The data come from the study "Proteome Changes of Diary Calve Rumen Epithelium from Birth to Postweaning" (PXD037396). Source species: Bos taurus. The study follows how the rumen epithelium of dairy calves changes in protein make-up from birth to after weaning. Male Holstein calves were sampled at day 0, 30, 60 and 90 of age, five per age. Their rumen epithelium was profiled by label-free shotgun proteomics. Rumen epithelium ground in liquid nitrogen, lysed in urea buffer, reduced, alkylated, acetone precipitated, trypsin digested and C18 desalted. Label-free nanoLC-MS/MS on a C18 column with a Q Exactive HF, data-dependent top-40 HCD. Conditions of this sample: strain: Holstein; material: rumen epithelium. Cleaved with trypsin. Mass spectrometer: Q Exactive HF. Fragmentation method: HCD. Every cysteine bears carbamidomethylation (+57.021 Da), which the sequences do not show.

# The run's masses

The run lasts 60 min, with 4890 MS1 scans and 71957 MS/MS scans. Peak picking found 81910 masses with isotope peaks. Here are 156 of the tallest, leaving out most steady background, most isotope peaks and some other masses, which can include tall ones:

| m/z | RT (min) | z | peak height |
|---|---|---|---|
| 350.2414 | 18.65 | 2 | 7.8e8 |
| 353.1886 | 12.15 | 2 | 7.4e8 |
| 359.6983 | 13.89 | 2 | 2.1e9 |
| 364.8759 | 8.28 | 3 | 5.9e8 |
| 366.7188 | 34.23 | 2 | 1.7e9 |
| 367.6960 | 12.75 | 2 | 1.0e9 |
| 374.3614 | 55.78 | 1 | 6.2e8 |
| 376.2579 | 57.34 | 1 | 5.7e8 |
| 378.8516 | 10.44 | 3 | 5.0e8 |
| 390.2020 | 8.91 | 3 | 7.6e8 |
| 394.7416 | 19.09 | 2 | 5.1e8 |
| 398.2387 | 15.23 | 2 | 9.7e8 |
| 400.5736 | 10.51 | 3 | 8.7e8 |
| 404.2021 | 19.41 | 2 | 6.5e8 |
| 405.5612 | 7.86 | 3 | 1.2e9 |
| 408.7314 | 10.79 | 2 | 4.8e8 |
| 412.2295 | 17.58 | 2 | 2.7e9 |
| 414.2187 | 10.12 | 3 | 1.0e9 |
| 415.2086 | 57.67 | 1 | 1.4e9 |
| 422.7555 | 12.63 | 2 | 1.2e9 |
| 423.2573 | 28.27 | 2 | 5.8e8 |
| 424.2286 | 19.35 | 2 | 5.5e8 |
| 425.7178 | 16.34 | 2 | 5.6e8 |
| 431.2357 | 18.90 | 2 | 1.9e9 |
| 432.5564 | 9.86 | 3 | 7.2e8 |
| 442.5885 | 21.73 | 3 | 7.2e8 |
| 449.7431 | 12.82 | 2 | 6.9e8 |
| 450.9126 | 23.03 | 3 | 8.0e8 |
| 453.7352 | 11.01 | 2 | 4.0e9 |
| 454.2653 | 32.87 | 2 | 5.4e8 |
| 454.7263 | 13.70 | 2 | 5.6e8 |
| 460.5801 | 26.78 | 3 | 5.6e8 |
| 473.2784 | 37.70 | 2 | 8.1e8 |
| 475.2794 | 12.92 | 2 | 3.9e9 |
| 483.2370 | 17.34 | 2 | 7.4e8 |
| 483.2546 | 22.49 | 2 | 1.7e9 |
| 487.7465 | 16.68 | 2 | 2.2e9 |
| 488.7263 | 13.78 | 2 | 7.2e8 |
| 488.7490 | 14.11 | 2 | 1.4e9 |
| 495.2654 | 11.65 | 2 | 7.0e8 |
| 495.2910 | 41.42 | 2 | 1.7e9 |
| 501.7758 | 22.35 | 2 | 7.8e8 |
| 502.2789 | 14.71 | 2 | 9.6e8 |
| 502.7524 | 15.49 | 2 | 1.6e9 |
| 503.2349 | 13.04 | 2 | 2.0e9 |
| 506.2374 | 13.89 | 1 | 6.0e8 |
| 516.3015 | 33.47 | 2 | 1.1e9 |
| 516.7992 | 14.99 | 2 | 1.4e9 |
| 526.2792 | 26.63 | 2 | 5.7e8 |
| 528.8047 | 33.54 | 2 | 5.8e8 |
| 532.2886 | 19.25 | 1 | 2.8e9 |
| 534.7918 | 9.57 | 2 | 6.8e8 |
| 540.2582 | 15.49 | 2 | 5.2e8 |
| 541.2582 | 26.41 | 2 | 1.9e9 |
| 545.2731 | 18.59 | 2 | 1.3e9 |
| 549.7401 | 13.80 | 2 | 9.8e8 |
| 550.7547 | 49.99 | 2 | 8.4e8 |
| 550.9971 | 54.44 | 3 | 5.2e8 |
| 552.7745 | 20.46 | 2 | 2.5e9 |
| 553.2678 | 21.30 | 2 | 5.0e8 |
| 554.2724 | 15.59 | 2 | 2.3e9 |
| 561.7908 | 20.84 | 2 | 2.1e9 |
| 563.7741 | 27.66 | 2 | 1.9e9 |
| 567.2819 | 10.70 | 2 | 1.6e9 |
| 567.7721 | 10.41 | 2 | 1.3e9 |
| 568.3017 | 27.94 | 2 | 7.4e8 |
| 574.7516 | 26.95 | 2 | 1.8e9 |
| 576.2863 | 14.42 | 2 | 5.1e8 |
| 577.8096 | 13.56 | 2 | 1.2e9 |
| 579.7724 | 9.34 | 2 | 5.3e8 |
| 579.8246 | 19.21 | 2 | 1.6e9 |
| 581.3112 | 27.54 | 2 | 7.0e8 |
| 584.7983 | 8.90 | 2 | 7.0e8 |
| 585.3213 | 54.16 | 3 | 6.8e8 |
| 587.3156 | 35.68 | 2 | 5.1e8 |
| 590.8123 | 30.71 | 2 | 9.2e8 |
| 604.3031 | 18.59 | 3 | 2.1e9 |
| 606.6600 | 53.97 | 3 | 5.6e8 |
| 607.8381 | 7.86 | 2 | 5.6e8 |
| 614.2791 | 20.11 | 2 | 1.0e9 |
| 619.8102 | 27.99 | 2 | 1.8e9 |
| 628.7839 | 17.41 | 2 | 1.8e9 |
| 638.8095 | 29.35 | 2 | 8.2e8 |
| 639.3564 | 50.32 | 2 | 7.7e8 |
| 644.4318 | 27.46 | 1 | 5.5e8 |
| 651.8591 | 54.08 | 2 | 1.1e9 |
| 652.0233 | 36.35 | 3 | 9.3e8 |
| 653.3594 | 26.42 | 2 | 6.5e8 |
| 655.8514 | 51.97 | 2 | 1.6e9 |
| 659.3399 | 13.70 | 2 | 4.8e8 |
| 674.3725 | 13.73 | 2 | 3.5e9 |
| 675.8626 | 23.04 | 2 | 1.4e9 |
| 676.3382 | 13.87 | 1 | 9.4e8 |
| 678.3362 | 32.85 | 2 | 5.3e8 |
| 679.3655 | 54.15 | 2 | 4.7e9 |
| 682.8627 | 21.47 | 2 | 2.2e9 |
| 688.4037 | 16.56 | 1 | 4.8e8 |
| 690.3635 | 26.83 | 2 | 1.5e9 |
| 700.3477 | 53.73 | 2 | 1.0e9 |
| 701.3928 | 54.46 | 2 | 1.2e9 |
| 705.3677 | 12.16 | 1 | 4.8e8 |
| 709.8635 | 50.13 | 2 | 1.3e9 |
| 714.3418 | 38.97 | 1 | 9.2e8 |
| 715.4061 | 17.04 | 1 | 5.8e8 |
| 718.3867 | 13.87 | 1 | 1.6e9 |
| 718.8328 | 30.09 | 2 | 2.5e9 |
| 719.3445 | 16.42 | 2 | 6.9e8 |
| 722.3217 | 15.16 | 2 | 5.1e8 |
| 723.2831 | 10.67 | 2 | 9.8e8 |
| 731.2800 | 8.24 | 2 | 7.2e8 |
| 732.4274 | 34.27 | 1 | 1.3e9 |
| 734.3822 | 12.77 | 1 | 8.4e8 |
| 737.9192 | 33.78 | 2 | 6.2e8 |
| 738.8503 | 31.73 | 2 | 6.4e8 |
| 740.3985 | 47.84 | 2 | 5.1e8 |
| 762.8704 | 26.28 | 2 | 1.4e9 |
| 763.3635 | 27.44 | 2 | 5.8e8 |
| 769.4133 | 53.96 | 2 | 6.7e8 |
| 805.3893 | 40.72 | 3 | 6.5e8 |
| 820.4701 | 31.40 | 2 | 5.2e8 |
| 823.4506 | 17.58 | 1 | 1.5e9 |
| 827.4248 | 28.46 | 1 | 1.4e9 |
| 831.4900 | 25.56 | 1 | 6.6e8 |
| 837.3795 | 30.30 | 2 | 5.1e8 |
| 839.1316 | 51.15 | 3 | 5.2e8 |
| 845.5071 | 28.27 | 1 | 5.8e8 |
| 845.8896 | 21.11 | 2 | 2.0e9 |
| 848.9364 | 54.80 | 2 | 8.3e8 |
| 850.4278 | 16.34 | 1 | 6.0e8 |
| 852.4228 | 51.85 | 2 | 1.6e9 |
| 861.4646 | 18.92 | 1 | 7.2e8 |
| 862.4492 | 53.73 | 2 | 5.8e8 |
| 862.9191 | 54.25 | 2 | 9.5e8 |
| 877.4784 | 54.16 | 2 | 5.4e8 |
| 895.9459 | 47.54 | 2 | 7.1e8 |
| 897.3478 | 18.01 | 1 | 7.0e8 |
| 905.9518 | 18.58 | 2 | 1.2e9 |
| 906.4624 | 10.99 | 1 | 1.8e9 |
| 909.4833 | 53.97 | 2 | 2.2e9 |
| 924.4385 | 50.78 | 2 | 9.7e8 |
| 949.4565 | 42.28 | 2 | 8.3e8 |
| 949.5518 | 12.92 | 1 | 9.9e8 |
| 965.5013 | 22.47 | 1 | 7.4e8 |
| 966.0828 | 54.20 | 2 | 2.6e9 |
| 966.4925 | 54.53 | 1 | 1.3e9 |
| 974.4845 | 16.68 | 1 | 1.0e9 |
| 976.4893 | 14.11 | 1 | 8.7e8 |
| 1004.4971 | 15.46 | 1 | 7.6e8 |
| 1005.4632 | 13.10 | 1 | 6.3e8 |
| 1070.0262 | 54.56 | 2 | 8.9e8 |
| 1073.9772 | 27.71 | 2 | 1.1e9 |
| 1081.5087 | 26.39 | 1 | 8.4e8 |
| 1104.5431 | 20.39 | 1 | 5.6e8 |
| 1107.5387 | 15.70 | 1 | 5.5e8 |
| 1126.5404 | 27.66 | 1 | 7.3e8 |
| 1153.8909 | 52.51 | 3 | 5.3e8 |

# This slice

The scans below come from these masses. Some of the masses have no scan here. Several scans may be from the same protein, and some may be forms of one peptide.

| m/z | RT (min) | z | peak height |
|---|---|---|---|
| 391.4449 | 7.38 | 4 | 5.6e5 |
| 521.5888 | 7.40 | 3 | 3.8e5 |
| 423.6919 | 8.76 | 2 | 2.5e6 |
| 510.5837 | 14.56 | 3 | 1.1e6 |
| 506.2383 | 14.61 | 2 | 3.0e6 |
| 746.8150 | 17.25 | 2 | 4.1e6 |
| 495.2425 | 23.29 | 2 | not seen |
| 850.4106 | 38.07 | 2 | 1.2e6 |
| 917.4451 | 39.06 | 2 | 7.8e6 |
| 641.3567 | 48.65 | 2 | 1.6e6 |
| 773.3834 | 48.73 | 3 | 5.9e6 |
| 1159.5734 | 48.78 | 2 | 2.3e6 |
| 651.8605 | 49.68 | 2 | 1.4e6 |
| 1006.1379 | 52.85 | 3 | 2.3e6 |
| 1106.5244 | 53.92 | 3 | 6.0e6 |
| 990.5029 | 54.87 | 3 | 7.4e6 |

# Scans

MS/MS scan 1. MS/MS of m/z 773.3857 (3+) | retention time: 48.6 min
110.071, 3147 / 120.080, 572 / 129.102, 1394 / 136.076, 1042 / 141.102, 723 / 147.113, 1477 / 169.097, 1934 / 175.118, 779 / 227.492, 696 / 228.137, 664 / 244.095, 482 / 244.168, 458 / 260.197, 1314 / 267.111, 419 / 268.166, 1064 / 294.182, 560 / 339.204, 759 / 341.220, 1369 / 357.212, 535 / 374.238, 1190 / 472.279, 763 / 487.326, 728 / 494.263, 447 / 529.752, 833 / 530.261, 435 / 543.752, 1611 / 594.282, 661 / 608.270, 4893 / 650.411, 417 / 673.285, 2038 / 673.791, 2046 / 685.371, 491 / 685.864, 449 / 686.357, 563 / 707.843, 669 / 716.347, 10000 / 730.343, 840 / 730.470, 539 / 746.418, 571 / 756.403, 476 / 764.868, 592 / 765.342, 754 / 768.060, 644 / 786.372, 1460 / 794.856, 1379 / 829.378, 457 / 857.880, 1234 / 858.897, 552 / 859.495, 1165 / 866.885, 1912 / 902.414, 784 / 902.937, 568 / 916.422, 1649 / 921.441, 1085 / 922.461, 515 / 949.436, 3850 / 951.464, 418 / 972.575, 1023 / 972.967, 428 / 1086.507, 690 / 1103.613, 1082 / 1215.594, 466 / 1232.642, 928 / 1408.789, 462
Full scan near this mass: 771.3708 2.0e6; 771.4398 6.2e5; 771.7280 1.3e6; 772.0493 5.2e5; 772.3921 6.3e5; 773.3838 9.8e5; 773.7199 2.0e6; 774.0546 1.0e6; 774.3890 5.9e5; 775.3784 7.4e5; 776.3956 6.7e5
Ions assigned: 147.11: y1 +K; 260.20: y2 +L; 374.24: y3 +N; 487.33: y4 +I; 244.17: y4++; 859.50: y8; 972.58: y9 +I; 1103.61: y10 +M; 1232.64: y11 +E; 685.37: y12++ +H; 673.29: b6; 786.37: b7 +L; 949.44: b8 +Y; 1086.51: b9 +H; 543.75: b9++; 608.27: b10++ +E; 673.79: b11++ +M; 730.34: b12++ +I; 794.86: b13++ +E; 866.89: b15++ +SG; 916.42: b16++ +V; 972.97: b17++ +I; 129.10: y1-H2O; 357.21: y3-NH3; 829.38: b14-H2O++; 857.88: b15-H2O++; 921.44: a8; 267.11: internal HE; 341.22: internal INL; 110.07: immonium H; 136.08: immonium Y
ID: TREGNDLYHEMIESGVINLK, 99%
Source protein: ATP synthase F(1) complex catalytic subunit beta, mitochondrial (ATP5F1B, P00829)

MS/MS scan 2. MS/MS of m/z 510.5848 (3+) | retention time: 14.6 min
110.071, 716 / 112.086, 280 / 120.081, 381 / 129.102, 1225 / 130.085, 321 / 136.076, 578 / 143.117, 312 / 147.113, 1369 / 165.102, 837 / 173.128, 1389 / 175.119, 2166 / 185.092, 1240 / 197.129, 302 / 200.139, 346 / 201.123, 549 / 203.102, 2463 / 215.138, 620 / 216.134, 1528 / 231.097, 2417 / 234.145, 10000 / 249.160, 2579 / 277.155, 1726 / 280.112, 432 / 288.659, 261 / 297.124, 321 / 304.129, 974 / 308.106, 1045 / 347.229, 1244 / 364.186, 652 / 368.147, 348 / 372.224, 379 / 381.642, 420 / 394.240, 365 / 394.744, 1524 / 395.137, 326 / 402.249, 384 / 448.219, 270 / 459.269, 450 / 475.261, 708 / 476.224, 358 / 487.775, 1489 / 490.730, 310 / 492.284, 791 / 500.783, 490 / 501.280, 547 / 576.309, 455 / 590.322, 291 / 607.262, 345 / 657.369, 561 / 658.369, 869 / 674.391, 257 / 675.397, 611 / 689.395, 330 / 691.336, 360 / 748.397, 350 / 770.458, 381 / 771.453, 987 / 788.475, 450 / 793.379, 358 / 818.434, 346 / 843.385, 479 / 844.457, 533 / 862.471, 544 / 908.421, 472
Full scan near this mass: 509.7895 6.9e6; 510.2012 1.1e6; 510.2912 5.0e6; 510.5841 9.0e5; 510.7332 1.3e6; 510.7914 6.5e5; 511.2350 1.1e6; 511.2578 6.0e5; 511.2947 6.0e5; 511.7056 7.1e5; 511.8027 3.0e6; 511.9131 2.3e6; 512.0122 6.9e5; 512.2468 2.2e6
Ions assigned: 147.11: y1 +K; 475.26: y4 +GNR[Deamidated]; 576.31: y5 +T; 288.66: y5++; 691.34: y6 +D; 129.10: y1-H2O; 130.09: y1-NH3; 476.22: b4-H2O; 607.26: b5-H2O; 215.14: a2; 110.07: immonium H
ID: ELNHMLTDTGNR[Deamidated]K, 45% or ELNHMLTDTGN[Deamidated]RK, 25%
The site of the modification is ambiguous.
Source protein: Protein S100-A16 (S100A16, Q0VCM0), if the peptide is right

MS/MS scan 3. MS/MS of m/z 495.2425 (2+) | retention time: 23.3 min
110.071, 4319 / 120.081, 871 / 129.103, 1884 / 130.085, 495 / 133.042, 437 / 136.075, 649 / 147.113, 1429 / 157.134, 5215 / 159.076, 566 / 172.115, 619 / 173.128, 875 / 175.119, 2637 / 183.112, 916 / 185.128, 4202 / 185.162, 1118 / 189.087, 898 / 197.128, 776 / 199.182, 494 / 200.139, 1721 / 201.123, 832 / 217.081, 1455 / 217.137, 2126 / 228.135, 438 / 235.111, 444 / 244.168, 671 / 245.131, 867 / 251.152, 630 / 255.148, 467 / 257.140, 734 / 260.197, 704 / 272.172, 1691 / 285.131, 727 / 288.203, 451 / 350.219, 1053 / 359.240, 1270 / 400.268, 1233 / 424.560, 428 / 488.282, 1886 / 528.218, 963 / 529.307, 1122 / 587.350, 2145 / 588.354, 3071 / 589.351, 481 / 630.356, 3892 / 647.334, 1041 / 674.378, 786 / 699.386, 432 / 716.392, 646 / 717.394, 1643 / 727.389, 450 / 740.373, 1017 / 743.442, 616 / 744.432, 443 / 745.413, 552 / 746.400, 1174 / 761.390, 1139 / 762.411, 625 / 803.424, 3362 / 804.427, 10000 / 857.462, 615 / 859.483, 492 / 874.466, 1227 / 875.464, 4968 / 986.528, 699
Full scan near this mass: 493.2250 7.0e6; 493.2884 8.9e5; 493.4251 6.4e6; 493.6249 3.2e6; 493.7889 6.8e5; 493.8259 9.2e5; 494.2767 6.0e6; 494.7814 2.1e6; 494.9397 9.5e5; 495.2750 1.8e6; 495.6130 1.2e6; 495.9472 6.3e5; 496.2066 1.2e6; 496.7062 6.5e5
Ions assigned: 175.12: y1 +R; 746.40: y5; 803.42: y6 +G; 874.47: y7 +A; 159.08: a2
ID: DAGQWKER, 80%
Source protein: E3 SUMO-protein ligase RanBP2 (RANBP2, A0A3Q1LLS4), if the peptide is right
Probable co-eluting peptide: VLHFNEITEKPR [z=3] - 272.17: y2; 350.22: b3; 400.27: y3; 529.31: y4; 630.36: y5; 740.37: b6; 743.44: y6; 986.53: y8

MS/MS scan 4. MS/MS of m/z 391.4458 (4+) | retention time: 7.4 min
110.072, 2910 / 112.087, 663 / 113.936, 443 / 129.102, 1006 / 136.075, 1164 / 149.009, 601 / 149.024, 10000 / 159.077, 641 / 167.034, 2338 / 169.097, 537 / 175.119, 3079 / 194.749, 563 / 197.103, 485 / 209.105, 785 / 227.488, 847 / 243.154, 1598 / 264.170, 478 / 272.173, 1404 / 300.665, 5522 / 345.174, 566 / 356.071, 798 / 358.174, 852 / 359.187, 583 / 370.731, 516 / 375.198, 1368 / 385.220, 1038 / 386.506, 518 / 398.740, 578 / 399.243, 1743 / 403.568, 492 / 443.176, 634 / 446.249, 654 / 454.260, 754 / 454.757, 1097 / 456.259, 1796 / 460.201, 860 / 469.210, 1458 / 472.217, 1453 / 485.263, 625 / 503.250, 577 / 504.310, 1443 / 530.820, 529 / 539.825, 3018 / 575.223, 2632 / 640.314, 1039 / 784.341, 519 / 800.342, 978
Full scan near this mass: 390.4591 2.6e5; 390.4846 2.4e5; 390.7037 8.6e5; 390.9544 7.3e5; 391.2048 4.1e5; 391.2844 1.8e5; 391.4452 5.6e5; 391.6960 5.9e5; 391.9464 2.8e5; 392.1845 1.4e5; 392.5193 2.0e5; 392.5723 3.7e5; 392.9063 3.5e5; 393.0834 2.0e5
Ions assigned: 175.12: y1 +R; 375.20: y3 +AE; 503.25: y4 +Q; 640.31: y5 +H; 800.34: y6 +C; 469.21: y7++ +H; 385.22: b3 +LRD; 456.26: b4 +A; 358.17: y3-NH3; 460.20: y7-H2O++; 110.07: immonium H; 112.09: immonium R-NH3
ID: LRDAVAHCHQAER, 99%
Source protein: E3 SUMO-protein ligase RanBP2 (RANBP2, A0A3Q1LLS4)

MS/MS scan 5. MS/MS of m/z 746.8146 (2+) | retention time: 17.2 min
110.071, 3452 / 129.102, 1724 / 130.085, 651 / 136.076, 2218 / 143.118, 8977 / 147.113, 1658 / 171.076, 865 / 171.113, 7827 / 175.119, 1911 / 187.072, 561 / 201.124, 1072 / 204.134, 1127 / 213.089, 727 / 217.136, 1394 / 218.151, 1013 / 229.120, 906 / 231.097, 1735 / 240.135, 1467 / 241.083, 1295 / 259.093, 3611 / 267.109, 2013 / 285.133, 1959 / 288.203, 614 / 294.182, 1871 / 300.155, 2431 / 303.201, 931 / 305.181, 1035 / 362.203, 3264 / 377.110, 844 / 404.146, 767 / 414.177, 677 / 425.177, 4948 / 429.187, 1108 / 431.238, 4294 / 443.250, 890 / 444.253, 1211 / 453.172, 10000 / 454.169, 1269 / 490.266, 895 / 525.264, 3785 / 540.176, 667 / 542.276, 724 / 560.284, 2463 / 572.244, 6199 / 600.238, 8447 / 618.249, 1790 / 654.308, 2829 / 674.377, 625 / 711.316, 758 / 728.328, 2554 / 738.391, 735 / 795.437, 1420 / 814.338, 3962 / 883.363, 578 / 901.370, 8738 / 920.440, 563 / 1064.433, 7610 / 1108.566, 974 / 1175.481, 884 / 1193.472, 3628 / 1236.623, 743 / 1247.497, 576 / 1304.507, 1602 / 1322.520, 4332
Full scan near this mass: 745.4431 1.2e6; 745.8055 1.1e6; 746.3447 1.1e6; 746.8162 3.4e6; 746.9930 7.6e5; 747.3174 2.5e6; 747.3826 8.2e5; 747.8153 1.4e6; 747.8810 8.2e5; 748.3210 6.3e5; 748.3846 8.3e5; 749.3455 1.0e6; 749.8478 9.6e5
Ions assigned: 147.11: y1 +K; 218.15: y2 +A; 305.18: y3 +S; 362.20: y4 +G; 525.26: y5 +Y; 654.31: y6 +E; 814.34: y7 +C; 901.37: y8 +S; 1064.43: y9 +Y; 1193.47: y10 +E; 1322.52: y11 +E; 171.11: b2 +AV; 300.16: b3 +E; 129.10: y1-H2O; 130.09: y1-NH3; 201.12: y2-NH3; 883.36: y8-H2O; 1304.51: y11-H2O; 143.12: a2; 231.10: internal EE-CO; 241.08: internal EE-H2O; 259.09: internal EE; 377.11: internal SCE; 540.18: internal EYSC; 136.08: immonium Y
ID: AVEEYSCEYGSAK, 99%
Source protein: Isoform B of Solute carrier family 25 member 3 (SLC25A3, P12234-2) (or a close relative)

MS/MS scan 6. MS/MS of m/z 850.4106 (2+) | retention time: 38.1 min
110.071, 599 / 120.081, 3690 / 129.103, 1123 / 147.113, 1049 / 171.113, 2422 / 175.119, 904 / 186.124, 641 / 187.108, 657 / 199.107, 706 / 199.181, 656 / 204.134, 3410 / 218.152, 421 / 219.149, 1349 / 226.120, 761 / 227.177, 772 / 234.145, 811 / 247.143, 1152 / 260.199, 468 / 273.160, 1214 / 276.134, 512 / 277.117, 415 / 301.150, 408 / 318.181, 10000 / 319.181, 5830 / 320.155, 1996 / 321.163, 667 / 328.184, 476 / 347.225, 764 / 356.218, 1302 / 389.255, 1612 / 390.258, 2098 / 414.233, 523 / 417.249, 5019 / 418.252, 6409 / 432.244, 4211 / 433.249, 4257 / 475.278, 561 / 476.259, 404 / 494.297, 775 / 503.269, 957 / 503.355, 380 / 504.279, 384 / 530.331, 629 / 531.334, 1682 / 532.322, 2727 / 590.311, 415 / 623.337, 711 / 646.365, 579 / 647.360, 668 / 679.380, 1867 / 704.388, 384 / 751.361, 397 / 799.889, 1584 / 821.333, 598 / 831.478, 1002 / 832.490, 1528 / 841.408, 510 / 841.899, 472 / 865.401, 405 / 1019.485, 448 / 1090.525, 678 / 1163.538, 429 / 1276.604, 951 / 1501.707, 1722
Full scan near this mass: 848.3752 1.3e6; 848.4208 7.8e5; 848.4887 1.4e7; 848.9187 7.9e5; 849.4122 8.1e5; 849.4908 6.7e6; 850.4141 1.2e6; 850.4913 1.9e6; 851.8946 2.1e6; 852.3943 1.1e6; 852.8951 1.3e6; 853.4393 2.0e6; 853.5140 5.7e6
Ions assigned: 147.11: y1 +K; 260.20: y2 +L; 647.36: y5 +NCL; 1019.49: y8 +EDQ; 1090.53: y9 +A; 1276.60: y10 +W; 1501.71: y12 +PQ; 751.36: y12++; 799.89: y13++ +P; 199.11: b2 +TP; 129.10: y1-H2O; 171.11: a2; 841.41: precursor-H2O++; 841.90: precursor-NH3++
ID: TPPQWAEDQNCLLK, 90%
Source protein: E3 SUMO-protein ligase RanBP2 (RANBP2, A0A3Q1LLS4)

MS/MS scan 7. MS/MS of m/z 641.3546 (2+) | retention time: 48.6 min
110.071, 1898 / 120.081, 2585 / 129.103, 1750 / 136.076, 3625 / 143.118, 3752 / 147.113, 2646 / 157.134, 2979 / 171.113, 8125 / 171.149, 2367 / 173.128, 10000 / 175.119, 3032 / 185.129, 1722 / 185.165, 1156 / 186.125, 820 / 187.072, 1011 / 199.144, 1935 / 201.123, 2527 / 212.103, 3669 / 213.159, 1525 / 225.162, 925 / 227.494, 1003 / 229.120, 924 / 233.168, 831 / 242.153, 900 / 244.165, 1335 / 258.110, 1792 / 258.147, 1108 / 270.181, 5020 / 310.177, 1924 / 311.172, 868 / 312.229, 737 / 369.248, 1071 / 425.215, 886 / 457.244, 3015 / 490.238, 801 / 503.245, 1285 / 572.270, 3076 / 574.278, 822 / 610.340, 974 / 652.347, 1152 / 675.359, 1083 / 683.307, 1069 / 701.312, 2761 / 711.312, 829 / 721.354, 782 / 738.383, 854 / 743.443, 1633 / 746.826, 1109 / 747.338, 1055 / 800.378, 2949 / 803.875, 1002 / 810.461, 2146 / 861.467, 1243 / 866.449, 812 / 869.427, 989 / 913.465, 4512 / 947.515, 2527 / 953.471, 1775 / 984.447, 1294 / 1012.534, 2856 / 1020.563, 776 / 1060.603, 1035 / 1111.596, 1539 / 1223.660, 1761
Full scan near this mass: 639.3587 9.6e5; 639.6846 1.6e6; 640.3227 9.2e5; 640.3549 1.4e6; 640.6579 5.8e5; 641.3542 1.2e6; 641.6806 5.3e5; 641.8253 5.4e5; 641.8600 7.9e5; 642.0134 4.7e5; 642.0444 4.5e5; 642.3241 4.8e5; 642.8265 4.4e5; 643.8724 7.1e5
Ions assigned: 147.11: y1 +K; 310.18: y2 +Y; 457.24: y3 +F; 572.27: y4 +N[Deamidated]; 701.31: y5 +E; 800.38: y6 +V; 913.47: y7 +L; 1012.53: y8 +V; 1111.60: y9 +V; 171.11: b2 +AV; 270.18: b3 +V; 369.25: b4 +V; 129.10: y1-H2O; 683.31: y5-H2O; 143.12: a2; 171.15: internal VV-CO; 185.17: internal VL-CO; 199.14: internal VV; 213.16: internal VL; 312.23: internal VVL; 120.08: immonium F; 136.08: immonium Y
ID: AVVVLVEN[Deamidated]FYK, 99%
Source protein: Protein S100-A16 (S100A16, Q0VCM0)

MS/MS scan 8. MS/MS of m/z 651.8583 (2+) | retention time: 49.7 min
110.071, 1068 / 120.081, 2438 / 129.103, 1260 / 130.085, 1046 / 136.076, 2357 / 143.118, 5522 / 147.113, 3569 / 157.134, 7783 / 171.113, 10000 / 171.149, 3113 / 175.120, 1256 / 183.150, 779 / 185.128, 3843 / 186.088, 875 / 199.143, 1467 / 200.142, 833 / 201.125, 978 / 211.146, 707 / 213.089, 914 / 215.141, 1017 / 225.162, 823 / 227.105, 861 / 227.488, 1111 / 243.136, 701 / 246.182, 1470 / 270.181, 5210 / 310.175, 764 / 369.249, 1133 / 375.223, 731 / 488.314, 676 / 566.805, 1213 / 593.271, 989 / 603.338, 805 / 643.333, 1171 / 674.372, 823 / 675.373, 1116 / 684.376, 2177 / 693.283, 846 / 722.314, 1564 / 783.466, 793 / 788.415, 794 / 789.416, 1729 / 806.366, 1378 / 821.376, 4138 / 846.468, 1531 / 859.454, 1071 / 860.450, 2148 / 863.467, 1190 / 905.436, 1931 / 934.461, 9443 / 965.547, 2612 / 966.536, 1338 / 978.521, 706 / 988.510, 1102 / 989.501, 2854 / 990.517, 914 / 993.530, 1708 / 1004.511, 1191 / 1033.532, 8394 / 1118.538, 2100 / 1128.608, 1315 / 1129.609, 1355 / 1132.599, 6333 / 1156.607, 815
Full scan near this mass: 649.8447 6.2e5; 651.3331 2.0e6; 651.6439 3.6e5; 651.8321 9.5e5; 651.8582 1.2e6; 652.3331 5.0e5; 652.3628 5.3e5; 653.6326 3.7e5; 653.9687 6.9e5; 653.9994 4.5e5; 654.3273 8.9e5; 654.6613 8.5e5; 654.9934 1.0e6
Relative to scan 7, this peptide measures about 21.01 Da heavier. Shared peaks include scan 7's b2, b3, b4, y1 and y2. Moved by the same mass: that scan's y5 to 722.31, y6 to 821.38, y7 to 934.46, y8 to 1033.53, y9 to 1132.60.
Ions assigned: 147.11: y1 +K; 310.18: y2 +Y; 722.31: y5 +E[Cation:Na]NF; 821.38: y6 +V; 934.46: y7 +L; 1033.53: y8 +V; 1132.60: y9 +V; 566.81: y9++; 171.11: b2 +AV; 270.18: b3 +V; 369.25: b4 +V; 846.47: b8; 993.53: b9 +F; 1156.61: b10 +Y; 129.10: y1-H2O; 130.09: y1-NH3; 143.12: a2; 965.55: a9; 1128.61: a10; 171.15: internal VV-CO; 199.14: internal VV; 120.08: immonium F; 136.08: immonium Y; 1129.61: a10 M+1
ID: AVVVLVENFYK with a sodium ion in place of a proton (+21.982 Da) (unlocalised), 90%
Source protein: Protein S100-A16 (S100A16, Q0VCM0)

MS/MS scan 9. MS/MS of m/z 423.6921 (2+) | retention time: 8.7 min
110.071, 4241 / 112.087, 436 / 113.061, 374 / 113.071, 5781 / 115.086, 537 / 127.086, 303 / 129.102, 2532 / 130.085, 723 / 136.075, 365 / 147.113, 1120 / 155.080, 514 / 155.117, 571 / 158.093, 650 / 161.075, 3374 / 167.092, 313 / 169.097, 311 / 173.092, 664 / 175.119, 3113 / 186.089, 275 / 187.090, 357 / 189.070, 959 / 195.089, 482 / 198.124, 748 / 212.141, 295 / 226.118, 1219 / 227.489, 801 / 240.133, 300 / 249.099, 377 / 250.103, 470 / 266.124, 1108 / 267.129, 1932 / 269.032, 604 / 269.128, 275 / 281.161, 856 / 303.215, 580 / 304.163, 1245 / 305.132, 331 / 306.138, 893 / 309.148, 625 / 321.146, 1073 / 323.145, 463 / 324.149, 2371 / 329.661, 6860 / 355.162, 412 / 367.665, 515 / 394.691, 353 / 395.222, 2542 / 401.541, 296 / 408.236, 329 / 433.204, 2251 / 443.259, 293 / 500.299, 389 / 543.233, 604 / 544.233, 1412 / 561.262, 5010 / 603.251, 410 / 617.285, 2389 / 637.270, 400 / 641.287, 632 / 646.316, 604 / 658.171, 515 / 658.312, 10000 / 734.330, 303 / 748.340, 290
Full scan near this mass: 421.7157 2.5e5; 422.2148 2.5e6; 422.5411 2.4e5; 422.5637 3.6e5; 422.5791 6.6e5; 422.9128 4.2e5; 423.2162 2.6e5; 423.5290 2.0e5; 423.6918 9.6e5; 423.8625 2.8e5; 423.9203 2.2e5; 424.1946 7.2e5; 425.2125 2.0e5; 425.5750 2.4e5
Ions assigned: 175.12: y1 +R; 304.16: y2 +E; 433.20: y3 +E; 561.26: y4 +Q; 658.31: y5 +P; 329.66: y5++; 189.07: b2 +GM; 158.09: y1-NH3; 544.23: y4-NH3; 641.29: y5-NH3; 321.15: y5-NH3++; 161.08: a2; 198.12: internal PQ-CO; 226.12: internal PQ; 355.16: internal PQE; 112.09: immonium R-NH3
ID: GMPQEER, 99%
Source protein: Spliceosome RNA helicase DDX39B (DDX39B, Q3T147)

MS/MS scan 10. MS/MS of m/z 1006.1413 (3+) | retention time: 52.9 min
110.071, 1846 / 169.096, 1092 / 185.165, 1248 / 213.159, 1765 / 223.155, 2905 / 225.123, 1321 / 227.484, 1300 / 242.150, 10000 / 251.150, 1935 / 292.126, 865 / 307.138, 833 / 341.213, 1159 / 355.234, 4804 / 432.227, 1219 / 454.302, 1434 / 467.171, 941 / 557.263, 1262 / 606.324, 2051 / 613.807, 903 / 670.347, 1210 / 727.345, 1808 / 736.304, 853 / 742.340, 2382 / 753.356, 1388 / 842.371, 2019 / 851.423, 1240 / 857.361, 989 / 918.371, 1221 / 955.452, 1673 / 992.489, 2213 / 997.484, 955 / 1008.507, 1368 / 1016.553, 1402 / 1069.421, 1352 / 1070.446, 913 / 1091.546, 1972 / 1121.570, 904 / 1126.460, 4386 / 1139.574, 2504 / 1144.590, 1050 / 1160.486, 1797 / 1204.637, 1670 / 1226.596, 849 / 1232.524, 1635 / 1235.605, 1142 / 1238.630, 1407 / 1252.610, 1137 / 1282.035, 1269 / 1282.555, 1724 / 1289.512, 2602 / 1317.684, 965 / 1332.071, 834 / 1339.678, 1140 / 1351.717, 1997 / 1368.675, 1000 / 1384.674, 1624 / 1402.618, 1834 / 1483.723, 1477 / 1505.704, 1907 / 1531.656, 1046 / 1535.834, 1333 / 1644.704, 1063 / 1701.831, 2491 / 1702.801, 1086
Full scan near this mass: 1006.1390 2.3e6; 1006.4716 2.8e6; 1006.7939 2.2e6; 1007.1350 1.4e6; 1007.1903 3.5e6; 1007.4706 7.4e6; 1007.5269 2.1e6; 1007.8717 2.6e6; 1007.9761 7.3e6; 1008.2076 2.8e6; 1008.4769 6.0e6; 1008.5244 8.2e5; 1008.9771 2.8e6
Ions assigned: 307.14: y2 +CK; 467.17: y3 +C; 742.34: y5 +KF; 857.36: y6 +D; 1126.46: y9 +GPD; 1289.51: y10 +Y; 1402.62: y11 +L; 1531.66: y12 +E; 1160.49: y19++; 1232.52: y21++ +GS; 1282.04: y22++ +V; 242.15: b2 +LQ; 355.23: b3 +L; 454.30: b4 +V; 225.12: b2-NH3; 1226.60: b12-NH3
ID: LQLVVGSPASCMELELYGPDDKFCCK, 99%
Source protein: Tubulin-folding cofactor B (TBCB, Q5E951)

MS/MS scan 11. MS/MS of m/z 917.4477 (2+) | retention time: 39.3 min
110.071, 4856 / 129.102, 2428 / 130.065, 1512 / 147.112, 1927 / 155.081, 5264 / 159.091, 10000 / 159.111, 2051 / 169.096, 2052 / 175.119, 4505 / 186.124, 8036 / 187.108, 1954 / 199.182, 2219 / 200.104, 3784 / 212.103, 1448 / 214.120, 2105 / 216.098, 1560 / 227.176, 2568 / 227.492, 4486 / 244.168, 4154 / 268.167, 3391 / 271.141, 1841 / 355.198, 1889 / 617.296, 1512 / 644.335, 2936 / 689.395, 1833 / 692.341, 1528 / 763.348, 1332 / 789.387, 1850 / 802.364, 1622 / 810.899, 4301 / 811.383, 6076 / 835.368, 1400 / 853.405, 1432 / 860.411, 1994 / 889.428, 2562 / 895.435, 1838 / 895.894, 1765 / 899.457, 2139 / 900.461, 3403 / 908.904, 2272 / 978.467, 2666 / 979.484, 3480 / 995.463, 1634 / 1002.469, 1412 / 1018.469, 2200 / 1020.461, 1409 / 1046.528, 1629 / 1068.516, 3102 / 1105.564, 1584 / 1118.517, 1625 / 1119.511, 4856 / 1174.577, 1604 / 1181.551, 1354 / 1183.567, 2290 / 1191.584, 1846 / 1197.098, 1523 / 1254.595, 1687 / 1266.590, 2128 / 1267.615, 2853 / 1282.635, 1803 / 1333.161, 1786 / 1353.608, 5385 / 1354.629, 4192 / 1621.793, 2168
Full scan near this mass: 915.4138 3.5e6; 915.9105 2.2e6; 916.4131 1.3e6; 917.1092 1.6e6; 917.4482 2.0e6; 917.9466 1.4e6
Ions assigned: 147.11: y1 +K; 244.17: y2 +P; 644.34: y6; 889.43: y8 +NM; 1018.47: y9 +E; 1119.51: y10 +T; 1266.59: y11 +F; 1353.61: y12 +S; 810.90: y15++ +PGI; 860.41: y16++ +V; 214.12: b2 +NV; 129.10: y1-H2O; 355.20: y3-NH3; 802.36: y15-NH3++; 186.12: a2; 268.17: internal PGI
ID: NVPGISFTENMGTNQPK, 99%
Source protein: E3 SUMO-protein ligase RanBP2 (RANBP2, A0A3Q1LLS4)

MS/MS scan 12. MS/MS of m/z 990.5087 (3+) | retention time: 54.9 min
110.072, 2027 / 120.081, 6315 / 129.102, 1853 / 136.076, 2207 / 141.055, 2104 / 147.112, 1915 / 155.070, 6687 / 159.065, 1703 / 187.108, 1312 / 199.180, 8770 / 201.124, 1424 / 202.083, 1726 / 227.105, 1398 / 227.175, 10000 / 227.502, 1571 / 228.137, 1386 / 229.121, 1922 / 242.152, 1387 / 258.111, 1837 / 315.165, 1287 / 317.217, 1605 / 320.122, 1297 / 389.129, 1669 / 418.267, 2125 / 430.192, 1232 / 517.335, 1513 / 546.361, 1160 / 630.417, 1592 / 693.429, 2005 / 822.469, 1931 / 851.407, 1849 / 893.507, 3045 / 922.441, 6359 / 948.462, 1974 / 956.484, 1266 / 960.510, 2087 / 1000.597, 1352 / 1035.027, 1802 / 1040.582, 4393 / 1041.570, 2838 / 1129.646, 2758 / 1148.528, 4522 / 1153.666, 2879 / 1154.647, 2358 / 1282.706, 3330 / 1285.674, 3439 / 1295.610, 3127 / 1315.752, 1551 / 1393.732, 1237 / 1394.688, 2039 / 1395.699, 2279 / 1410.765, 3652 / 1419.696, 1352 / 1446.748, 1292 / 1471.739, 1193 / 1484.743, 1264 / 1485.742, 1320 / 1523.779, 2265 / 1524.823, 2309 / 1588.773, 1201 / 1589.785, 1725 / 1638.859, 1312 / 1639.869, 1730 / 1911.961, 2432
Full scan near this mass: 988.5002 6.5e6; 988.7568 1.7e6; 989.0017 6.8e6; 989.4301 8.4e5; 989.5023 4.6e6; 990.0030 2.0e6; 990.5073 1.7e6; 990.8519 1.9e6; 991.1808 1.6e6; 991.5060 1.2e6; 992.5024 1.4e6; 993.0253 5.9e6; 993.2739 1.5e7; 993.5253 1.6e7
Ions assigned: 147.11: y1 +K; 317.22: y3 +GI; 418.27: y4 +T; 517.34: y5 +V; 630.42: y6 +L; 1000.60: y9 +QEI; 1129.65: y10 +E; 1315.75: y12 +SV; 851.41: b8; 922.44: b9 +A; 1148.53: b11 +PE; 1295.61: b12 +F; 1394.69: b13 +V; 129.10: y1-H2O; 201.12: y4-NH3++; 110.07: immonium H; 120.08: immonium F; 1395.70: b13 M+1
ID: Q[Ammonia-loss]FAAIHAEAPEFVEMSVEQEILVTGIK, 65%
Source protein: ATP synthase F(1) complex catalytic subunit beta, mitochondrial (ATP5F1B, P00829), if the peptide is right

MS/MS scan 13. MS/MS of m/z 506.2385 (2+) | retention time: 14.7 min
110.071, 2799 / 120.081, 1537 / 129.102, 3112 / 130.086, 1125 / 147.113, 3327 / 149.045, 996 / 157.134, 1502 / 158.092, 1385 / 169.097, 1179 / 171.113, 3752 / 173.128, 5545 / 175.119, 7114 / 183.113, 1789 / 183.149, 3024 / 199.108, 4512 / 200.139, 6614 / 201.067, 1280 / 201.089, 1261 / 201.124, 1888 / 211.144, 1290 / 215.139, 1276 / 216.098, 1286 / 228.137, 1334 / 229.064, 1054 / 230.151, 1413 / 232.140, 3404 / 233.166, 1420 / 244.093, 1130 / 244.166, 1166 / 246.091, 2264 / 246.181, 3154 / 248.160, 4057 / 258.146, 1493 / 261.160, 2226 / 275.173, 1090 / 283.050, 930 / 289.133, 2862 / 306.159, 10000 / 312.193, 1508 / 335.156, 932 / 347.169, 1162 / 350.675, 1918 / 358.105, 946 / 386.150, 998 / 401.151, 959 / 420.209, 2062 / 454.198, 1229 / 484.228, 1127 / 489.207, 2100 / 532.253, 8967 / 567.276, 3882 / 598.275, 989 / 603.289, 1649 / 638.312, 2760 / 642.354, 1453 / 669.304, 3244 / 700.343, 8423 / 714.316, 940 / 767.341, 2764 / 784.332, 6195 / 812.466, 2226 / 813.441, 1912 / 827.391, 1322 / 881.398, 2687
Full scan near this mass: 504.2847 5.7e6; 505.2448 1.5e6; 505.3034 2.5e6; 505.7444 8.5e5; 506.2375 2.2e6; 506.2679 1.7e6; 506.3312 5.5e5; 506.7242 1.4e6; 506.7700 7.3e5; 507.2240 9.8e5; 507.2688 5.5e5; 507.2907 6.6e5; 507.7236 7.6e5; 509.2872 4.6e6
Ions assigned: 175.12: y1 +R; 232.14: y2 +G; 347.17: y3 +D; 484.23: y4 +H; 598.28: y5 +N; 669.30: y6 +A; 335.16: y6++; 784.33: y7 +D; 228.14: b2 +NL; 158.09: y1-NH3; 200.14: a2; 110.07: immonium H
ID: NLDANHDGR, 90%
Source protein: Protein S100-A16 (S100A16, Q0VCM0)

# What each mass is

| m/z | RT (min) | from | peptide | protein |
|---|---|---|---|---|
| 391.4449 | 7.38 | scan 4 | LRDAVAHCHQAER | RANBP2 |
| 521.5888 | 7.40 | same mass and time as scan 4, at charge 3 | LRDAVAHCHQAER | RANBP2 |
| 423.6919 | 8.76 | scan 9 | GMPQEER | DDX39B |
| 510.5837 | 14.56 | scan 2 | ELNHMLTDTGNR[Deamidated]K (only a guess) | S100A16, if the peptide is right |
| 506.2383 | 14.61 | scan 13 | NLDANHDGR | S100A16 |
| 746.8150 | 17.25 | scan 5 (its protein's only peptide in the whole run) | AVEEYSCEYGSAK | SLC25A3 (or a close relative) (rests on one peptide) |
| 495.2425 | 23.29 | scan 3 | DAGQWKER (uncertain) | RANBP2, if the peptide is right |
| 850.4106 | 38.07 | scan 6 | TPPQWAEDQNCLLK | RANBP2 |
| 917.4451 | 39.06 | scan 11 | NVPGISFTENMGTNQPK | RANBP2 |
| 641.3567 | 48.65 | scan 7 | AVVVLVEN[Deamidated]FYK | S100A16 |
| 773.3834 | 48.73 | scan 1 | TREGNDLYHEMIESGVINLK | ATP5F1B |
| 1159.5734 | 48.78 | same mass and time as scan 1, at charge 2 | TREGNDLYHEMIESGVINLK | ATP5F1B |
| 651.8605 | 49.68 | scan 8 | AVVVLVENFYK, carrying a sodium ion in place of a proton (+21.982 Da) at an undetermined site | S100A16 |
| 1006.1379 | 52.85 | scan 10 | LQLVVGSPASCMELELYGPDDKFCCK | TBCB |
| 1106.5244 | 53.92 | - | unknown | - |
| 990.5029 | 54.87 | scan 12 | Q[Ammonia-loss]FAAIHAEAPEFVEMSVEQEILVTGIK (uncertain) | ATP5F1B, if the peptide is right |

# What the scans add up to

- Scans 4, 6 and 11: 3 peptides of E3 SUMO-protein ligase RanBP2 (RANBP2, A0A3Q1LLS4). These scans cover residues 263-275, 881-894 and 1183-1199 of its 3117 residues. Scan 3 may belong here too.
- Scans 7, 8 and 13: 2 peptides of Protein S100-A16 (S100A16, Q0VCM0). These scans cover residues 11-21 and 65-73 of its 103 residues. Scan 2 may belong here too.